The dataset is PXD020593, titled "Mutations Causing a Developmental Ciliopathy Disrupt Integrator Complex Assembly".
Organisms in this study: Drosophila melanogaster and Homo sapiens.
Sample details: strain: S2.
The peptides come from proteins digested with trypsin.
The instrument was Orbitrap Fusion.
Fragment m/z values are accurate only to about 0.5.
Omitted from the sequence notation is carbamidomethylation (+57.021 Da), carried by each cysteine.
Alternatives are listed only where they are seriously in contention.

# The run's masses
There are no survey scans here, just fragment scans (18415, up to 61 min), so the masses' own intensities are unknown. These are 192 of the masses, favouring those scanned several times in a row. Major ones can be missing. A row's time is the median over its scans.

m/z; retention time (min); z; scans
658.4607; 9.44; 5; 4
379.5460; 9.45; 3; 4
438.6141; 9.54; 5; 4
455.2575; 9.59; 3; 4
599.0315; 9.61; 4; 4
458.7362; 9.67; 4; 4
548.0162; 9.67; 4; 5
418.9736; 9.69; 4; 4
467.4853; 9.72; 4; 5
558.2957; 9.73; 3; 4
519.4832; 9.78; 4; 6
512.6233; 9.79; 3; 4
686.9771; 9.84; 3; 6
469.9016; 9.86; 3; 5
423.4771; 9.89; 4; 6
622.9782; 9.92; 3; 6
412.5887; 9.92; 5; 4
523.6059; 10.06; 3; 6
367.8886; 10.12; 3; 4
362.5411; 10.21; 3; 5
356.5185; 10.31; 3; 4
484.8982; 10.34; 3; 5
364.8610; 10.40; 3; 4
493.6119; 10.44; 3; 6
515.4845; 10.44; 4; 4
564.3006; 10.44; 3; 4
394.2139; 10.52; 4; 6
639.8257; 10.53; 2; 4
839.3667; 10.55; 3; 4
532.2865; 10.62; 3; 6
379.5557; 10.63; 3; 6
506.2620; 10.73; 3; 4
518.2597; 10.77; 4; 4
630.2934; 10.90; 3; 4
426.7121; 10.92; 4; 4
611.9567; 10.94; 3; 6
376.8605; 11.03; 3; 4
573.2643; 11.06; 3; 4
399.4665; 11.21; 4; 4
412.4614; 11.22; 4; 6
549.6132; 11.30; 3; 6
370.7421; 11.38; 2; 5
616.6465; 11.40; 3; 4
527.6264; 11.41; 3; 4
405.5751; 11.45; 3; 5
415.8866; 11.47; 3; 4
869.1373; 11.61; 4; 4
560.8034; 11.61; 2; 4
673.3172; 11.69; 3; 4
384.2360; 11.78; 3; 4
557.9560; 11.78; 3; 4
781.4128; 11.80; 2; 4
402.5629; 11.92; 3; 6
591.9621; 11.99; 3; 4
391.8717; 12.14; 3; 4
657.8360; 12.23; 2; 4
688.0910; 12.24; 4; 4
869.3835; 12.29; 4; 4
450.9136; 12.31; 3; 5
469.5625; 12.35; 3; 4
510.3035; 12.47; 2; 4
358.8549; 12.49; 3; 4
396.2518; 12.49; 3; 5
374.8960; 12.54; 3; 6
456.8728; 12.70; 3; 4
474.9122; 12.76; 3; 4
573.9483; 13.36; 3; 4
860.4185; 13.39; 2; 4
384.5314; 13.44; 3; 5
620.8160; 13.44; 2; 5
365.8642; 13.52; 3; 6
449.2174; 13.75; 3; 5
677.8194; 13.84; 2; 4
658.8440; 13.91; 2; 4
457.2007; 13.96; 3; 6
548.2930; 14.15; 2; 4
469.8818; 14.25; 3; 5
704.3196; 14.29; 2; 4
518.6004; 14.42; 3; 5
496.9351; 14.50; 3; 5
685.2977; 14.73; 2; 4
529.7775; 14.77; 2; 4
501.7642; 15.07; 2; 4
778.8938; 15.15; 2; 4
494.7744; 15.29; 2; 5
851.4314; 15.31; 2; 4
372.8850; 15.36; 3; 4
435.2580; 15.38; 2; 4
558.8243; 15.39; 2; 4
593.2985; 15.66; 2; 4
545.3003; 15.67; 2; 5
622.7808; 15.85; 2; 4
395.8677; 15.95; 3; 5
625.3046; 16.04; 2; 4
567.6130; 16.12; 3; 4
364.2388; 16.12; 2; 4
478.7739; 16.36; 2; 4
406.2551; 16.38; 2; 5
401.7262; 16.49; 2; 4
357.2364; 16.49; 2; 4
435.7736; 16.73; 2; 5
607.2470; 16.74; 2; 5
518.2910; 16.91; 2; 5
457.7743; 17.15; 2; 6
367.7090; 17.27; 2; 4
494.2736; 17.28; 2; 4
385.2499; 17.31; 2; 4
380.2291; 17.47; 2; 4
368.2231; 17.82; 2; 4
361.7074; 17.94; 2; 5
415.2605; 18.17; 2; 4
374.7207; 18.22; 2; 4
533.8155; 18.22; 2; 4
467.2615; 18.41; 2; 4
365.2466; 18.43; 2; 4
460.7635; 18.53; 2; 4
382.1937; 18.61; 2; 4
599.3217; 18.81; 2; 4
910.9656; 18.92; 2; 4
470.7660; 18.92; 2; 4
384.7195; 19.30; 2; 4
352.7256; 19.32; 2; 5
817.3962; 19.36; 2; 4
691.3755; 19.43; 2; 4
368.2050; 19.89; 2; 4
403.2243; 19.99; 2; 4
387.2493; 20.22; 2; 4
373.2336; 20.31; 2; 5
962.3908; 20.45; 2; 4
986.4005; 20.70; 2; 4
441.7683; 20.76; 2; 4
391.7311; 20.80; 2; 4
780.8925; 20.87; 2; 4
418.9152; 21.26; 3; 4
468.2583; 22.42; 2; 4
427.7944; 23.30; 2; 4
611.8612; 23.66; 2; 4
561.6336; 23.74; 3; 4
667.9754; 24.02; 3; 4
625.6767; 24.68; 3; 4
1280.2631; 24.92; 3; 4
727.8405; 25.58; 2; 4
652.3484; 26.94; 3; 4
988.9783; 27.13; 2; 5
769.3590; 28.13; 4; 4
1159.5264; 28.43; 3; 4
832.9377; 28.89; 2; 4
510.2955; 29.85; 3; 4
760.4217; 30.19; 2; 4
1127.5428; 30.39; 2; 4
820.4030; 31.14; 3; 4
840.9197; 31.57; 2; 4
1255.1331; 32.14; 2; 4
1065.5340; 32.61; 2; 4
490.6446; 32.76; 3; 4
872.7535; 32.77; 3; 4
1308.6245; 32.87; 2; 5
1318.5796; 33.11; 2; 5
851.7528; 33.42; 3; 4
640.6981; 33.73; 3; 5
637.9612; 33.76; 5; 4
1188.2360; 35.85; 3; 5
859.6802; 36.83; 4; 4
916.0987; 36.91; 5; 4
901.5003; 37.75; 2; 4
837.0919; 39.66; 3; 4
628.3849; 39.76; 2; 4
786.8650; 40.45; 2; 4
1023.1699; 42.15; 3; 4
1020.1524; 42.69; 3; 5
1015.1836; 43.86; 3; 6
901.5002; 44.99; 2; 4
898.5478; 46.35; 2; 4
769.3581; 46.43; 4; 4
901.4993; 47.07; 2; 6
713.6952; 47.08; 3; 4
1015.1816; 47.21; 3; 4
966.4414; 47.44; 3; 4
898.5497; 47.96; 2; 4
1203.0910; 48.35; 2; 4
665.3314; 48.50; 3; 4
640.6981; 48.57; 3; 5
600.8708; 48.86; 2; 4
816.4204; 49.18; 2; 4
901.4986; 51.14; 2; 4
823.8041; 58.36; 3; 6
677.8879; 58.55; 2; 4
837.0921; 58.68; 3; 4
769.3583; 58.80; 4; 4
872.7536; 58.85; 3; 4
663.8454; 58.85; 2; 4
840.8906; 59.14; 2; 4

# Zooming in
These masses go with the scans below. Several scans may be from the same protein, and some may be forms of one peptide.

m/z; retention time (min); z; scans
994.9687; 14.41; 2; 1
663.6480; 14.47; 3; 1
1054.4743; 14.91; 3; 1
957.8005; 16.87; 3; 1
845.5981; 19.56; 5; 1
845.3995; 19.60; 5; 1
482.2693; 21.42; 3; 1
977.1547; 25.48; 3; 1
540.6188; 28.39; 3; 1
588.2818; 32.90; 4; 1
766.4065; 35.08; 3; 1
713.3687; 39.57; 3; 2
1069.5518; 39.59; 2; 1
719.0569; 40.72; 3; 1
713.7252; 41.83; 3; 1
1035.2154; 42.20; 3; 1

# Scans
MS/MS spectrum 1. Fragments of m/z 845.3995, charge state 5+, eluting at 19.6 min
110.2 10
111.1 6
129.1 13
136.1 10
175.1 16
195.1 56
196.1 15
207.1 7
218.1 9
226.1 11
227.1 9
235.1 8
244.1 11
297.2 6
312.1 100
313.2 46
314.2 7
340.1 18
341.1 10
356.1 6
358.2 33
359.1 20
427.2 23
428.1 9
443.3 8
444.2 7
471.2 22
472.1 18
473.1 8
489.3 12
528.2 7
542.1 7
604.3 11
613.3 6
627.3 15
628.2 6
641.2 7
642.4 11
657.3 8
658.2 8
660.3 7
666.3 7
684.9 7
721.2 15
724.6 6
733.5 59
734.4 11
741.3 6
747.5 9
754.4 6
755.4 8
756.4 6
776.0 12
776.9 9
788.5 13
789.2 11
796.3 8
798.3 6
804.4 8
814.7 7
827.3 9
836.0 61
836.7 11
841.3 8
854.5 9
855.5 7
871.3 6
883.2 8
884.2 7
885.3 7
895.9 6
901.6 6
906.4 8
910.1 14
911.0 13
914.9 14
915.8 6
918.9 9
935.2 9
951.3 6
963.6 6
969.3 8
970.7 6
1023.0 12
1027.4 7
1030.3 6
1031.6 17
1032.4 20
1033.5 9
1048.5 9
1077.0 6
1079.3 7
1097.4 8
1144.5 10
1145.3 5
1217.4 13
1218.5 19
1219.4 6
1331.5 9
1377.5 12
Rank 1: YAPEEAKEDVAEAKEEDASPAGVQDQPDGVENLHSVAEAK
Confidence: very likely
Source protein: a variant or close relative of LD45254p (anon-WO0118547.398, Q9V9U3)
Fragment assignments: [(733.5, "y14^2"), (1032.4, "y20^2 or b19^2"), (627.3, "y12^2"), (1217.4, "y24^2"), (129.1, "y1-H2O"), (604.3, "y6"), (1144.5, "b22^2"), (136.1, "imm. Y"), (110.2, "imm. H"), (218.1, "y2"), (854.5, "y8"), (235.1, "b2"), (443.3, "b4-H2O"), (207.1, "a2"), (684.9, "y13^2"), (741.3, "y7")]

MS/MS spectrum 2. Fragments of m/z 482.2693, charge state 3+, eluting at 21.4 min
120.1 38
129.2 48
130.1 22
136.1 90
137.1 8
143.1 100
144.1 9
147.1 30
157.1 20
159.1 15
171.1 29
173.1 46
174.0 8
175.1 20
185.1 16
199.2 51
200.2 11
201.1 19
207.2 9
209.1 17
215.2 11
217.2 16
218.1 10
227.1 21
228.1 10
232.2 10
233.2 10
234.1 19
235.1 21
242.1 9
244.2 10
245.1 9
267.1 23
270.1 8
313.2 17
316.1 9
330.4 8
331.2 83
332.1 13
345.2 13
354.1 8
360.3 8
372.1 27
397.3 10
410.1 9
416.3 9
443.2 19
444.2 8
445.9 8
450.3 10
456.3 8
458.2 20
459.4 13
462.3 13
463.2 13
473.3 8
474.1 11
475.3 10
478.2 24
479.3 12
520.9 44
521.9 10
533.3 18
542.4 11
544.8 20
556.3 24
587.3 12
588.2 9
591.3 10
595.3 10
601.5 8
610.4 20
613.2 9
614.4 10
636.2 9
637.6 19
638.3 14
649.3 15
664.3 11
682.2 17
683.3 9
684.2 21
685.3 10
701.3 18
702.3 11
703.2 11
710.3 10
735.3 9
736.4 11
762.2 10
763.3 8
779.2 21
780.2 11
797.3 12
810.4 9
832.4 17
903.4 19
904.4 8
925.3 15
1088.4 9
Rank 1: AVYAHALQIFPSK
Confidence: near certain
Source protein: Pre-mRNA-processing factor 6 (Prp6, Q9VVU6)
Fragment assignments: [(143.1, "a2"), (136.1, "imm. Y"), (331.2, "y3"), (129.2, "y1-H2O"), (520.9, "y9^2"), (120.1, "imm. F"), (147.1, "y1"), (171.1, "b2"), (478.2, "y4"), (556.3, "y10^2"), (234.1, "y2"), (903.4, "y8"), (832.4, "y7"), (542.4, "b5"), (591.3, "y5"), (316.1, "b3-H2O"), (613.2, "b6"), (360.3, "y6^2"), (904.4, "y8+i")]

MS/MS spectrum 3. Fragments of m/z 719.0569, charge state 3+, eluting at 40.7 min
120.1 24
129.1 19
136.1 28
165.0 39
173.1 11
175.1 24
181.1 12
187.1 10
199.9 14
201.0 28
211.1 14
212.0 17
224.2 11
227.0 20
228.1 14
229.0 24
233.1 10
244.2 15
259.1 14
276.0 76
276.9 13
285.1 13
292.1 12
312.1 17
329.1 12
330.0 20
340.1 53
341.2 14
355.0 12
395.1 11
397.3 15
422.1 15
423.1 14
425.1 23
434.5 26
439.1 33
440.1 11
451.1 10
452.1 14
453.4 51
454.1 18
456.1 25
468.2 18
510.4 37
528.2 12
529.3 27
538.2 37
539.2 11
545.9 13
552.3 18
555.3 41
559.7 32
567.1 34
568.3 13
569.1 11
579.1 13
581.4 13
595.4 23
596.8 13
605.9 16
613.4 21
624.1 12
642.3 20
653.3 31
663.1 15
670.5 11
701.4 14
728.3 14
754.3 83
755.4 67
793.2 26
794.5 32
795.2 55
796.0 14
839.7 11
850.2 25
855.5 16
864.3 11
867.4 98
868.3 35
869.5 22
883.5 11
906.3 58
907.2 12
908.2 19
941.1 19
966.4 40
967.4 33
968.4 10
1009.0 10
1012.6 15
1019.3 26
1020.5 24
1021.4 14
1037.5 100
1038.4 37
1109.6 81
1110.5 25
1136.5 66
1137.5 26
Rank 1: M[Oxidation]QYQPELIVAVITDLLHR
Confidence: near certain
Source protein: U3 small nucleolar RNA-associated protein 15 homolog (EG:25E8.3, O46069)
Fragment assignments: [(1037.5, "y9"), (867.4, "y7"), (754.3, "y6"), (276.0, "b2"), (1136.5, "y10"), (906.3, "b7"), (795.2, "y14^2"), (966.4, "y8"), (1038.4, "y9+i"), (538.2, "y4"), (868.3, "y7+i"), (567.1, "b4"), (439.1, "b3"), (559.7, "b9^2"), (653.3, "y5"), (136.1, "imm. Y"), (1019.3, "b8"), (1137.5, "y10+i"), (793.2, "b6"), (175.1, "y1"), (595.4, "b10^2"), (425.1, "y3"), (312.1, "y2"), (701.4, "b12^2"), (568.3, "b4+i"), (907.2, "b7+i"), (440.1, "b3+i"), (539.2, "y4+i")]

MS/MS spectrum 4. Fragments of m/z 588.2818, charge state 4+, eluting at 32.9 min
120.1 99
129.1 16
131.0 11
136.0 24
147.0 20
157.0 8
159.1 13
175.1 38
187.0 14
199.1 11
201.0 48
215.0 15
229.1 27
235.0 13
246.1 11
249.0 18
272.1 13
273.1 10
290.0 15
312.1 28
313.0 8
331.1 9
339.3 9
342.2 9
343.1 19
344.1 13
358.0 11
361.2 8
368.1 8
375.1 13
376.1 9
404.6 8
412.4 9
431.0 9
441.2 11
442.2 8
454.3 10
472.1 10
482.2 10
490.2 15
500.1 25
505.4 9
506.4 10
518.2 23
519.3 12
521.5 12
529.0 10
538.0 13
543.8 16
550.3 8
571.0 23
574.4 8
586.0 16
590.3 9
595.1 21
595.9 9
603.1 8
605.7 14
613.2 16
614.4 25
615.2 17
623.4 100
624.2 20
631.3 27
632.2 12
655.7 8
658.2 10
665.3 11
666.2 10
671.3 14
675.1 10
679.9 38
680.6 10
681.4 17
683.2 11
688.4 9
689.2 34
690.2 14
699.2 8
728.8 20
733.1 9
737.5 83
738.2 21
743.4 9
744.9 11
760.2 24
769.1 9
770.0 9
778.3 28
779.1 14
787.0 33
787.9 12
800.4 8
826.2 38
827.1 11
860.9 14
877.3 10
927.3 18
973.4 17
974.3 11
Rank 1: SSDLDLFVDIGNTFHTFEHR
Confidence: near certain
Source protein: Terminal uridylyltransferase Tailor (Tailor, Q9VI58)
Fragment assignments: [(623.4, "y10^2"), (120.1, "imm. F"), (737.5, "y12^2"), (679.9, "y11^2"), (175.1, "y1 or b2"), (826.2, "y6"), (689.2, "y5"), (787.0, "y13^2"), (778.3, "b7"), (312.1, "y2"), (631.3, "b6"), (518.2, "b5"), (147.0, "a2"), (973.4, "y7"), (290.0, "b3"), (779.1, "b7+i"), (690.2, "y5+i"), (272.1, "b3-H2O"), (632.2, "b6+i"), (827.1, "y6+i"), (441.2, "y3"), (974.3, "y7+i"), (877.3, "b8")]

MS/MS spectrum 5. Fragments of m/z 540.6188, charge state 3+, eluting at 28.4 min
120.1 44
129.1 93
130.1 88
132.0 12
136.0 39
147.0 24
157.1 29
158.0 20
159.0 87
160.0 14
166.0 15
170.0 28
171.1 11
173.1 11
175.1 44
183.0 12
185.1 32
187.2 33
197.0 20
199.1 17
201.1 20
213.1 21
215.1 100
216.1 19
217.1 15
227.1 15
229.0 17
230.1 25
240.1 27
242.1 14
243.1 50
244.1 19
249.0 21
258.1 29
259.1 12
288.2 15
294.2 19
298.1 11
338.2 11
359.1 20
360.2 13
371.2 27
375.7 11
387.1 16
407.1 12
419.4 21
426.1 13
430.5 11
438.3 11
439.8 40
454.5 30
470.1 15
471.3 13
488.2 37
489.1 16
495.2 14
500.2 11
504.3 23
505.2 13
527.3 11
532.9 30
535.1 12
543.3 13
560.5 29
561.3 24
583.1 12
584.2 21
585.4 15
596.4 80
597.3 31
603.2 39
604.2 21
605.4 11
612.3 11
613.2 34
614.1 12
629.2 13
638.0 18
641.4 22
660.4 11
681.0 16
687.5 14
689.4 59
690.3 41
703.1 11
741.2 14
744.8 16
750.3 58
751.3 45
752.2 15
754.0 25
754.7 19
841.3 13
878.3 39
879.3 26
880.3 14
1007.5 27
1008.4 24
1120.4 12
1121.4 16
Rank 1: LEWALEKFDEALR
Confidence: near certain
Source protein: Pre-mRNA-processing factor 6 (Prp6, Q9VVU6)
Fragment assignments: [(215.1, "a2"), (159.0, "imm. W"), (596.4, "y10^2"), (689.4, "y11^2"), (750.3, "y6"), (243.1, "b2"), (120.1, "imm. F"), (175.1, "y1"), (439.8, "y7^2"), (878.3, "y7"), (603.2, "y5"), (488.2, "y4"), (613.2, "b5"), (1007.5, "y8"), (879.3, "y7+i"), (754.0, "y12^2"), (504.3, "y8^2"), (359.1, "y3"), (489.1, "y4+i"), (288.2, "y2"), (614.1, "b5+i"), (1120.4, "y9"), (500.2, "b4"), (375.7, "y6^2")]

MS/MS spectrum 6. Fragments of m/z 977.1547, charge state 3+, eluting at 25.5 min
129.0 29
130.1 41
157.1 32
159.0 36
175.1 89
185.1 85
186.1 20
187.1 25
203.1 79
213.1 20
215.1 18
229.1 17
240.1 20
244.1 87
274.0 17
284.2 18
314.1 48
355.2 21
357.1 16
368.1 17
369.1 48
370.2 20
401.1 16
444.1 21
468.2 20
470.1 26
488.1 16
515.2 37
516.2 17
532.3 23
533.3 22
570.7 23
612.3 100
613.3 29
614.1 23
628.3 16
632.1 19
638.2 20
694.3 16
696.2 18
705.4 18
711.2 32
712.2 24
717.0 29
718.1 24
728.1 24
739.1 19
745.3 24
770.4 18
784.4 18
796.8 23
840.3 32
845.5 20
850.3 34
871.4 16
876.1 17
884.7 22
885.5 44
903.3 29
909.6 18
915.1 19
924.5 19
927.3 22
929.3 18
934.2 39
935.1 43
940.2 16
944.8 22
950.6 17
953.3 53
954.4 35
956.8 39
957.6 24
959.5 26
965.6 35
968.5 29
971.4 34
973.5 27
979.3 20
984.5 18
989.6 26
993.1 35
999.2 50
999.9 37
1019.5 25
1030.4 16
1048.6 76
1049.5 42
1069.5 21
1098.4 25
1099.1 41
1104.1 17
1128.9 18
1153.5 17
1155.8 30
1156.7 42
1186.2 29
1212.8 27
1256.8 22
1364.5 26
Rank 1: TTESSNDVVEVATEGKETVLEVPAAEPK
Confidence: near certain
Source protein: LD45254p (anon-WO0118547.398, Q9V9U3)
Fragment assignments: [(612.3, "y6"), (175.1, "a2"), (244.1, "y2"), (185.1, "b2-H2O"), (203.1, "b2"), (1048.6, "y20^2"), (953.3, "y9"), (999.2, "y19^2"), (314.1, "b3-H2O"), (885.5, "y17^2"), (130.1, "y1-NH3"), (934.2, "y18^2"), (515.2, "y5"), (954.4, "y9+i"), (971.4, "precursor-H2O^3"), (840.3, "y8"), (711.2, "y7"), (1155.8, "y22^2"), (129.0, "y1-H2O"), (613.3, "y6+i"), (1212.8, "y23^2"), (1364.5, "y26^2"), (1098.4, "y21^2"), (187.1, "y3^2"), (444.1, "y4"), (355.2, "y3-H2O"), (1153.5, "y11"), (488.1, "b5-H2O")]

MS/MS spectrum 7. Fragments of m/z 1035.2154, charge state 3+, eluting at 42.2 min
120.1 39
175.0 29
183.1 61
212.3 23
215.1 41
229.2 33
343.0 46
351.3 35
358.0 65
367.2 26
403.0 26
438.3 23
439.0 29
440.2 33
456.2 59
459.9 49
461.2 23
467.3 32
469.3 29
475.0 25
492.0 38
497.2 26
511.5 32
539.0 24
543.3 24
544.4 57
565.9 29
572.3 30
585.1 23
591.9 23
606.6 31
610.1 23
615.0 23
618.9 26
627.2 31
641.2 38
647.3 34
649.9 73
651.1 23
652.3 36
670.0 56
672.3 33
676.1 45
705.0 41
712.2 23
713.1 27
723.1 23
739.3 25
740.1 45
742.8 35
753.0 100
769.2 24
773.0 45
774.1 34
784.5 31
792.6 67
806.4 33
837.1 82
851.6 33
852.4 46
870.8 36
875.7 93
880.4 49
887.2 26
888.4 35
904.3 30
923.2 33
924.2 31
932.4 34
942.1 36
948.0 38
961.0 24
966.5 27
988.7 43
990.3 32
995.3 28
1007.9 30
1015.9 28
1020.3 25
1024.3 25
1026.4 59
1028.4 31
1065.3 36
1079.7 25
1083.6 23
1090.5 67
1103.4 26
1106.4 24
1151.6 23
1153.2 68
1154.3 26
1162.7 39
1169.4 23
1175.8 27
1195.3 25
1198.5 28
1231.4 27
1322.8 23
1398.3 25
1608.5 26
Rank 1: DINITLEPEESPPGVSQPLALSMLGQVLR
Confidence: very likely
Source protein: D12 (D12, Q9VLL1)
Fragment assignments: [(1153.2, "y22^2"), (456.2, "b4"), (544.4, "y10^2"), (343.0, "b3"), (932.4, "y18^2"), (229.2, "b2"), (806.4, "y15^2"), (904.3, "b17^2"), (572.3, "y5"), (175.0, "y1"), (439.0, "b4-NH3"), (966.5, "y19-H2O^2"), (497.2, "y4-H2O")]

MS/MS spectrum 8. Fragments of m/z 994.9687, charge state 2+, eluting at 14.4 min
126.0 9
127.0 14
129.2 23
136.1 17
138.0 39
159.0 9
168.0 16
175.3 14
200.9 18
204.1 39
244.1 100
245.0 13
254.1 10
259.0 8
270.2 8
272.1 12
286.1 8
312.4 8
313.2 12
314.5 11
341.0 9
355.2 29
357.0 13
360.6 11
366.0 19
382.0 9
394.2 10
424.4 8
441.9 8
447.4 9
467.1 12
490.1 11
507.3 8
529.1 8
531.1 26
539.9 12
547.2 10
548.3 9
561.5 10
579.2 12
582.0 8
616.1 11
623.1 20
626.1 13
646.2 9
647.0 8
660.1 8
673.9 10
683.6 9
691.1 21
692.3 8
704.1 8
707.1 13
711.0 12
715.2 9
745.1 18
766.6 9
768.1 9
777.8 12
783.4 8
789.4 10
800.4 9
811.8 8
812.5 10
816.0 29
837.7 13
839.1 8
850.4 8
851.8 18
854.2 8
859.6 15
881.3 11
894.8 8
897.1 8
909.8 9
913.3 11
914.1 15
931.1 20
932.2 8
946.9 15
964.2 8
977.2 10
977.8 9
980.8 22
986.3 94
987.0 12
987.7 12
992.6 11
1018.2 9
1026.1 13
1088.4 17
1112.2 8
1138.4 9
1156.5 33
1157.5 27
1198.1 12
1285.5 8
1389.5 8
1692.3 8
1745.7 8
Rank 1: EAASSEEEPSKVVDSAEPK
Confidence: near certain
Source protein: LD45254p (anon-WO0118547.398, Q9V9U3)
Fragment assignments: [(244.1, "y2 or a3"), (986.3, "precursor-H2O^2"), (1156.5, "y11"), (355.2, "y3-H2O"), (1157.5, "y11+i"), (531.1, "y5"), (200.9, "b2"), (745.1, "y7"), (272.1, "b3"), (547.2, "a6"), (646.2, "y6"), (341.0, "b4-H2O"), (1285.5, "y12"), (1745.7, "b17"), (704.1, "b7"), (850.4, "y16-H2O^2"), (894.8, "y17^2")]

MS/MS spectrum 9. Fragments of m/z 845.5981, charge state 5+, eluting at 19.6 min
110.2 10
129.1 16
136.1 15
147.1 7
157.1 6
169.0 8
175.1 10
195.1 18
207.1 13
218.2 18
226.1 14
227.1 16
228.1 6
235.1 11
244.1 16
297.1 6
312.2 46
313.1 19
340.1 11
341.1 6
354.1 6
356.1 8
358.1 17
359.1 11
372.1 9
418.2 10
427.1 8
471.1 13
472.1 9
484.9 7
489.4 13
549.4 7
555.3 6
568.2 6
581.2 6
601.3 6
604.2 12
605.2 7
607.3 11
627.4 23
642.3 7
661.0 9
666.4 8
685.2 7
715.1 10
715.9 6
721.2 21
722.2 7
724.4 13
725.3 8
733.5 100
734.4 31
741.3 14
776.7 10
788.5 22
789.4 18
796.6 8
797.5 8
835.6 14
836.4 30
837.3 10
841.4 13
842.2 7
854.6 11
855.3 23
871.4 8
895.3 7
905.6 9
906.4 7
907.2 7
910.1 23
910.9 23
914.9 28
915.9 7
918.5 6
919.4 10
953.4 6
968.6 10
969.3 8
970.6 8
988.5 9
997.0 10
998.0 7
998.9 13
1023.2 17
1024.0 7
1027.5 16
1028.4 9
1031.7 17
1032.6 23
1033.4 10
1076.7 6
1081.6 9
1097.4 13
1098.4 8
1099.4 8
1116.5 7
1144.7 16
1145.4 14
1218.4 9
Rank 1: YAPEEAKEDVAEAKEEDASPAGVQDQPDGVENLHSVAEAK via the M+1 peak
Confidence: near certain
Source protein: a variant or close relative of LD45254p (anon-WO0118547.398, Q9V9U3)
Fragment assignments: [(733.5, "y14^2"), (836.4, "y8-H2O"), (855.3, "y25^3 or y16^2"), (627.4, "y12^2"), (1032.6, "y20^2"), (218.2, "y2"), (1144.7, "b22^2"), (129.1, "y1-H2O"), (136.1, "imm. Y"), (741.3, "y7"), (207.1, "a2"), (1097.4, "y10"), (604.2, "y6"), (235.1, "b2"), (854.6, "y8"), (968.6, "y9"), (418.2, "y4"), (837.3, "y8-H2O+i"), (997.0, "y19^2"), (110.2, "imm. H"), (988.5, "b18^2"), (796.6, "b23^3"), (1098.4, "y10+i"), (147.1, "y1"), (484.9, "y9^2"), (549.4, "y10^2"), (918.5, "b8")]

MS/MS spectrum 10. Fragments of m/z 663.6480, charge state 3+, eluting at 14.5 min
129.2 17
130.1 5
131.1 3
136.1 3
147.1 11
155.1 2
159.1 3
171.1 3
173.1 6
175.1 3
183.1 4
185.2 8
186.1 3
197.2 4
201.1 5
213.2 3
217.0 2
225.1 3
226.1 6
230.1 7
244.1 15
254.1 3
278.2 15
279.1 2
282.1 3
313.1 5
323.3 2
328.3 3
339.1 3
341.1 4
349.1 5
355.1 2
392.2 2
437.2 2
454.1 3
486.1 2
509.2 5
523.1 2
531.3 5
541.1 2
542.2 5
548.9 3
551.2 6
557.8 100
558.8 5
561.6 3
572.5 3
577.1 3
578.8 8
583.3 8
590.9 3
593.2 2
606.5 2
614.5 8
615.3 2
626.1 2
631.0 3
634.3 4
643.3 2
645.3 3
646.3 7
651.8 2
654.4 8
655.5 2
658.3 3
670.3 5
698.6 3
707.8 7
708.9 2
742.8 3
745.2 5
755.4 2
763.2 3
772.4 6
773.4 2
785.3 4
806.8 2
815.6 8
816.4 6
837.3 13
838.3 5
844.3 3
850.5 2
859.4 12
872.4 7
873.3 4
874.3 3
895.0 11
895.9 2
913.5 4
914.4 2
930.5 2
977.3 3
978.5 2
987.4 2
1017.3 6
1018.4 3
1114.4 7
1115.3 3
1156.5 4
Same neutral mass as scan 8, in a different charge state and at about the same time. Recurring here: that scan's b2, y5, y6 and y17^2.
Rank 1: EAASSEEEPSKVVDSAEPK
Confidence: near certain
Source protein: LD45254p (anon-WO0118547.398, Q9V9U3)
Fragment assignments: [(129.2, "y1-H2O"), (244.1, "y2"), (859.4, "y16^2"), (895.0, "y17^2"), (147.1, "y1"), (578.8, "y11^2"), (815.6, "y15^2"), (646.3, "y6"), (173.1, "a2"), (1017.3, "b10"), (201.1, "b2"), (531.3, "y5"), (1018.4, "b10+i")]

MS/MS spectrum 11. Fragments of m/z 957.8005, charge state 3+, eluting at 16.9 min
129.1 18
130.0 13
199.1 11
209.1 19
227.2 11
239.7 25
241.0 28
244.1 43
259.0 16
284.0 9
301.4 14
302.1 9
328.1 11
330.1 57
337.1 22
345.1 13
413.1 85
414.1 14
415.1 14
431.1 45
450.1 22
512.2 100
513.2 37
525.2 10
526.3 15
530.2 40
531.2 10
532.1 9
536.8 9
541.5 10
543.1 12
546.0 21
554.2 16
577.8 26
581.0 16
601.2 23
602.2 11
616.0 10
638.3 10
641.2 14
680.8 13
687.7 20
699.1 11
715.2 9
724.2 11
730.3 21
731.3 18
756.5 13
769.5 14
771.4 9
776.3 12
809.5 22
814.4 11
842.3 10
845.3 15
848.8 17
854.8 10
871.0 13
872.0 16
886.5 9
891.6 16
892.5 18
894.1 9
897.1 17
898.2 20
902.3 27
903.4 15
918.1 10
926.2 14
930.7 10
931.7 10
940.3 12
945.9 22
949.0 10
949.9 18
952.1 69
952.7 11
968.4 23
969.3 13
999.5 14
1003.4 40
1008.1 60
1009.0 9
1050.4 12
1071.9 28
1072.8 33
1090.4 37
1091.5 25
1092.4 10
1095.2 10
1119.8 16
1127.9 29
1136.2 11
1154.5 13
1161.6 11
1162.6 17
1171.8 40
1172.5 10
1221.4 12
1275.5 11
Rank 1: [Acetyl]-SEATVAQKPEAVEDVNASTGDEKQTPK
Confidence: near certain
Source protein: LD45254p (anon-WO0118547.398, Q9V9U3)
Fragment assignments: [(512.2, "b5-H2O"), (413.1, "b4-H2O"), (952.1, "precursor-H2O^3"), (1008.1, "y19^2"), (330.1, "b3"), (431.1, "b4"), (244.1, "y2"), (1171.8, "y22^2"), (1003.4, "y9"), (530.2, "b5"), (1090.4, "y10"), (513.2, "b5-H2O+i"), (1071.9, "y20^2 or b21^2"), (241.0, "b2-H2O"), (902.3, "y8"), (577.8, "b11^2"), (1091.5, "y10+i"), (601.2, "b6"), (730.3, "y6"), (687.7, "y13^2"), (891.6, "b17^2"), (259.0, "b2"), (845.3, "y7"), (903.4, "y8+i"), (414.1, "b4-H2O+i"), (1154.5, "b11"), (345.1, "y3"), (328.1, "y3-NH3"), (1275.5, "y12"), (602.2, "b6+i"), (1161.6, "y11"), (1136.2, "y21^2 or b22^2"), (638.3, "y12^2"), (531.2, "b5+i")]

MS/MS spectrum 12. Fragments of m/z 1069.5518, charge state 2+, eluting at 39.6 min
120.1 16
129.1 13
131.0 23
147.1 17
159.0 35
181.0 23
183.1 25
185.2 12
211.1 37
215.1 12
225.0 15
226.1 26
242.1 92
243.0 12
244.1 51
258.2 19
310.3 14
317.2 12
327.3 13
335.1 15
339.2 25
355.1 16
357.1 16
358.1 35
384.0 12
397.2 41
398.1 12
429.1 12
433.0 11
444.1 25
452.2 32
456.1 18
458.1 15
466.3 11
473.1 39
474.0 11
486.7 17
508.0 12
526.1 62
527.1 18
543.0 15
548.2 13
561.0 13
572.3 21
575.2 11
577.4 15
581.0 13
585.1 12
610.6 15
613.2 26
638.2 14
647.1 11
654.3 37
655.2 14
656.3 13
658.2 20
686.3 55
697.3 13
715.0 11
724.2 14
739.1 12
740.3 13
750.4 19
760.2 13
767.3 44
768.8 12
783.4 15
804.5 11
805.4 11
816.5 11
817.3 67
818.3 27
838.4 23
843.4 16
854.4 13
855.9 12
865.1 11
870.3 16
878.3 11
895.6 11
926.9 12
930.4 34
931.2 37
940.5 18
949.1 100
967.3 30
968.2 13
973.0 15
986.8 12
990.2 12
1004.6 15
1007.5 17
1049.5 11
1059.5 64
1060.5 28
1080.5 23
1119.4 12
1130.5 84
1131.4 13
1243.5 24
Rank 1: IQPLWEQLAEIMNVDNPK
Confidence: near certain
Source protein: Thioredoxin domain-containing protein 5 homolog (prtp, Q9VYV3)
Fragment assignments: [(949.1, "y16^2"), (242.1, "b2"), (1130.5, "y10"), (817.3, "y7"), (1059.5, "y9"), (686.3, "y6"), (244.1, "y2"), (767.3, "b6"), (473.1, "y4"), (358.1, "y3"), (159.0, "imm. W"), (930.4, "y8"), (452.2, "b4"), (818.3, "y7+i"), (226.1, "y2-H2O"), (339.2, "b3"), (1243.5, "y11"), (572.3, "y5"), (147.1, "y1"), (225.0, "b2-NH3"), (638.2, "b5"), (129.1, "y1-H2O"), (1131.4, "y10+i"), (474.0, "y4+i"), (878.3, "b7-NH3")]

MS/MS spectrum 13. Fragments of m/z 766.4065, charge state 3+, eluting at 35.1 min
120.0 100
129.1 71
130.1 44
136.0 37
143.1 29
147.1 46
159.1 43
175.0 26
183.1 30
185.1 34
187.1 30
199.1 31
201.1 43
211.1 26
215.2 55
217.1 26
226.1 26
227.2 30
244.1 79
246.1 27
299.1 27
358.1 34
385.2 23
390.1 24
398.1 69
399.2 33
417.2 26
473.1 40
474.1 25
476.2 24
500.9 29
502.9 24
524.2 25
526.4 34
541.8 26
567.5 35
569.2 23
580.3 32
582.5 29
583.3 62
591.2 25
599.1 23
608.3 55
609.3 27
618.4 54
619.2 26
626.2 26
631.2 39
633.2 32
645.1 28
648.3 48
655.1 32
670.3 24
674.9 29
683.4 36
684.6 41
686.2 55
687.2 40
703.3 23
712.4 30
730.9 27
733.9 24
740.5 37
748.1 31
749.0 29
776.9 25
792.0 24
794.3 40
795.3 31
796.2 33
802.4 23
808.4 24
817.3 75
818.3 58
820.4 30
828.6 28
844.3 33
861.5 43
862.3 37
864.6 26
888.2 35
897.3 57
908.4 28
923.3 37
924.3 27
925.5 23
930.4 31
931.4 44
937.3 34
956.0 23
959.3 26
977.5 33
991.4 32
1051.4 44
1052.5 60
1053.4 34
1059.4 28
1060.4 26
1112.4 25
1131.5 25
Rank 1: RIQPLWEQLAEIMNVDNPK via the M+3 peak
Confidence: very likely
Could also be: RIQPLWEQLAEIMN[Deamidated]VDNPK via the M+2 peak, long shot
Source protein: Thioredoxin domain-containing protein 5 homolog (prtp, Q9VYV3)
Fragment assignments (best match): [(244.1, "y2"), (817.3, "y7"), (129.1, "a1 or y1-H2O"), (398.1, "b3"), (686.2, "y6"), (608.3, "b5"), (618.4, "b10^2"), (147.1, "y1"), (1051.4, "b8"), (159.1, "imm. W"), (794.3, "b6"), (473.1, "y4"), (923.3, "b7"), (358.1, "y3"), (526.4, "b8^2"), (844.3, "y14^2"), (930.4, "y8"), (1059.4, "y9"), (924.3, "b7+i"), (609.3, "b5+i"), (1112.4, "y10-H2O"), (591.2, "b5-NH3")]

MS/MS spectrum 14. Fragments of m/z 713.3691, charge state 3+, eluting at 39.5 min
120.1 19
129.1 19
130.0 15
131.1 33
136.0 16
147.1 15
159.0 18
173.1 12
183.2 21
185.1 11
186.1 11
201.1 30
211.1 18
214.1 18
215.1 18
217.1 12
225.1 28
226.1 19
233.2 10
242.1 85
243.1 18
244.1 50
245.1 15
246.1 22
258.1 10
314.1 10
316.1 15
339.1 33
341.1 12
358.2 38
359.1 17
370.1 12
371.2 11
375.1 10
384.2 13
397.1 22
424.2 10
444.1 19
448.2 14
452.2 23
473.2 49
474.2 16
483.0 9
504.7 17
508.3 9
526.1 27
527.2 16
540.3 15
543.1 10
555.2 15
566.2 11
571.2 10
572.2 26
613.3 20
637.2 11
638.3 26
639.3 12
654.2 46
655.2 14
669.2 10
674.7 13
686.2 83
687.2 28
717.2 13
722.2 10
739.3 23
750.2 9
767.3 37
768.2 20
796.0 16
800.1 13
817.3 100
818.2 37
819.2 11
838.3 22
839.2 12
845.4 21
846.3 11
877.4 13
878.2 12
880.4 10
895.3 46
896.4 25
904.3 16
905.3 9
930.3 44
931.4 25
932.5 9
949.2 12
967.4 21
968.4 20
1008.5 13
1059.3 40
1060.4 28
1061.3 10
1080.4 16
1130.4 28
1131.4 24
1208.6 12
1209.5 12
The same neutral mass as scan 12, at another charge and at about the same time. The peaks in common include that scan's y3, y4, y5, y6, y7, y8, y9 and y10.
Rank 1: IQPLWEQLAEIMNVDNPK
Confidence: near certain
Source protein: Thioredoxin domain-containing protein 5 homolog (prtp, Q9VYV3)
Fragment assignments: [(817.3, "y7"), (242.1, "b2"), (686.2, "y6"), (244.1, "y2"), (473.2, "y4"), (895.3, "b7"), (930.3, "y8"), (1059.3, "y9"), (358.2, "y3"), (818.2, "y7+i"), (767.3, "b6"), (339.1, "b3"), (687.2, "y6+i"), (1130.4, "y10"), (1060.4, "y9+i"), (638.3, "b5"), (572.2, "y5"), (896.4, "b7+i"), (931.4, "y8+i"), (1131.4, "y10+i"), (452.2, "b4"), (739.3, "a6"), (768.2, "b6+i"), (159.0, "imm. W"), (474.2, "y4+i"), (540.3, "b9^2"), (555.2, "y5-NH3"), (147.1, "y1"), (877.4, "b7-H2O"), (1008.5, "b8"), (639.3, "b5+i"), (1208.6, "b10"), (1209.5, "b10+i"), (566.2, "y10^2"), (424.2, "a4")]

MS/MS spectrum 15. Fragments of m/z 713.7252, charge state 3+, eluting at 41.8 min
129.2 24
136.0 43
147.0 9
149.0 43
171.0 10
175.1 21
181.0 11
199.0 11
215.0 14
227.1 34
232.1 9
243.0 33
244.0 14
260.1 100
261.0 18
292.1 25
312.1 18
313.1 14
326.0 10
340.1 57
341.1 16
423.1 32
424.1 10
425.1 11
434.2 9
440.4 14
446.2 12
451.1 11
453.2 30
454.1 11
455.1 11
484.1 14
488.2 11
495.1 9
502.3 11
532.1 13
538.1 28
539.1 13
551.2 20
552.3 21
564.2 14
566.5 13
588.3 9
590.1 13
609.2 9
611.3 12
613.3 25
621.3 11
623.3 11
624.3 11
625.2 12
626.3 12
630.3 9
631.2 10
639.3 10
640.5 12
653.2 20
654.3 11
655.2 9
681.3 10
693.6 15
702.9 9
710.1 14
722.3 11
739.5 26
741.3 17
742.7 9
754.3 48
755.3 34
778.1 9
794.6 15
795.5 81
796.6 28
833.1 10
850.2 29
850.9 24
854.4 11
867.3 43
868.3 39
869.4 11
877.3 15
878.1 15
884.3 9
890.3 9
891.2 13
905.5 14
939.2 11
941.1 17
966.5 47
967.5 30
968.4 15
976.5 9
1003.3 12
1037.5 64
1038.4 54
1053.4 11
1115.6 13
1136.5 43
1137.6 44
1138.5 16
Compared with scan 3, this peptide measures about 16.00 Da lighter. The peaks in common include that scan's y3, y4, y5, y6, y7, y8, y9 and y10. Shifted by that mass: scan 3's b2 to 260.1, b3 to 423.1, b7 to 890.3.
Rank 1: MQYQPELIVAVITDLLHR
Confidence: near certain
Source protein: U3 small nucleolar RNA-associated protein 15 homolog (EG:25E8.3, O46069)
Fragment assignments: [(260.1, "b2"), (1037.5, "y9"), (754.3, "y6"), (966.5, "y8"), (867.3, "y7"), (136.0, "imm. Y"), (1136.5, "y10"), (423.1, "b3"), (967.5, "y8+i"), (538.1, "y4"), (175.1, "y1"), (653.2, "y5"), (312.1, "y2"), (539.1, "y4+i"), (625.2, "y11^2"), (654.3, "y5+i"), (425.1, "y3"), (424.1, "b3+i"), (890.3, "b7")]

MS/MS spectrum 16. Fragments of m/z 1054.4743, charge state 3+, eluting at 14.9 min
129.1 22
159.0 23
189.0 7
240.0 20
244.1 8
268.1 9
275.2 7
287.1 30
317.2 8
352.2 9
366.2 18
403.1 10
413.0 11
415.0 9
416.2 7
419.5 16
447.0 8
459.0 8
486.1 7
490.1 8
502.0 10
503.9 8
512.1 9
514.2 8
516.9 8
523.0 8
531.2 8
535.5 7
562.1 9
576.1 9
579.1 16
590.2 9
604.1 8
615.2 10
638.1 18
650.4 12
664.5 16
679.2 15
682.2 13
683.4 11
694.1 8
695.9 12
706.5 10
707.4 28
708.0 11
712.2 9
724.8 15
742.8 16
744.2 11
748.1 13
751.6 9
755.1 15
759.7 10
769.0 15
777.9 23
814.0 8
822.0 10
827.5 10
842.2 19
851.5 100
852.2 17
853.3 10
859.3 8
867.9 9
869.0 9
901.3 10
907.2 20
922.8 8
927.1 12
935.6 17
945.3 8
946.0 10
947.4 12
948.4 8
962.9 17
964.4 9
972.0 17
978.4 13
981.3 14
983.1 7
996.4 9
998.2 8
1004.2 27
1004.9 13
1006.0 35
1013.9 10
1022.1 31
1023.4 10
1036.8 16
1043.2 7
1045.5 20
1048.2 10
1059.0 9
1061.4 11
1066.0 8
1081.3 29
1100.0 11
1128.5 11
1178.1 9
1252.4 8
Rank 1: unassigned

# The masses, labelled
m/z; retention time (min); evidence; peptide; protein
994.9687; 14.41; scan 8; EAASSEEEPSKVVDSAEPK; LD45254p (Q9V9U3)
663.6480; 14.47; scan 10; EAASSEEEPSKVVDSAEPK; LD45254p (Q9V9U3)
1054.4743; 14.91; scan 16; unknown; -
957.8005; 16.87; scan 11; [Acetyl]-SEATVAQKPEAVEDVNASTGDEKQTPK; LD45254p (Q9V9U3)
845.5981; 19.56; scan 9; YAPEEAKEDVAEAKEEDASPAGVQDQPDGVENLHSVAEAK via the M+1 peak; a variant or close relative of LD45254p (Q9V9U3)
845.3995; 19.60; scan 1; YAPEEAKEDVAEAKEEDASPAGVQDQPDGVENLHSVAEAK; a variant or close relative of LD45254p (Q9V9U3)
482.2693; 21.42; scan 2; AVYAHALQIFPSK; Prp6
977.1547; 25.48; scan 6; TTESSNDVVEVATEGKETVLEVPAAEPK; LD45254p (Q9V9U3)
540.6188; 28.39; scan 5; LEWALEKFDEALR; Prp6
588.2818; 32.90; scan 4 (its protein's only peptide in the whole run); SSDLDLFVDIGNTFHTFEHR; Tailor (rests on one peptide)
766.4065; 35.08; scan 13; RIQPLWEQLAEIMNVDNPK via the M+3 peak; prtp
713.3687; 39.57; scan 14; IQPLWEQLAEIMNVDNPK; prtp
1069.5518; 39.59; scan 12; IQPLWEQLAEIMNVDNPK; prtp
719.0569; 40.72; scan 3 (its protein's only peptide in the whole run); M[Oxidation]QYQPELIVAVITDLLHR; EG:25E8.3 (rests on one peptide)
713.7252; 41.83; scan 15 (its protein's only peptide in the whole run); MQYQPELIVAVITDLLHR; EG:25E8.3 (rests on one peptide)
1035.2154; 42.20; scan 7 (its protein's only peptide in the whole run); DINITLEPEESPPGVSQPLALSMLGQVLR; D12 (rests on one peptide)

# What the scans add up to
- Scans 1, 6, 8, 9, 10 and 11: 4 peptides of LD45254p (anon-WO0118547.398, Q9V9U3) or of its close relatives.
- Scans 2 and 5: 2 peptides of Pre-mRNA-processing factor 6 (Prp6, Q9VVU6). These scans cover residues 551-563 and 674-686 of its 931 residues.
- Scans 12, 13 and 14: 2 peptides of Thioredoxin domain-containing protein 5 homolog (prtp, Q9VYV3). These scans cover residues 70-88 of its 416 residues.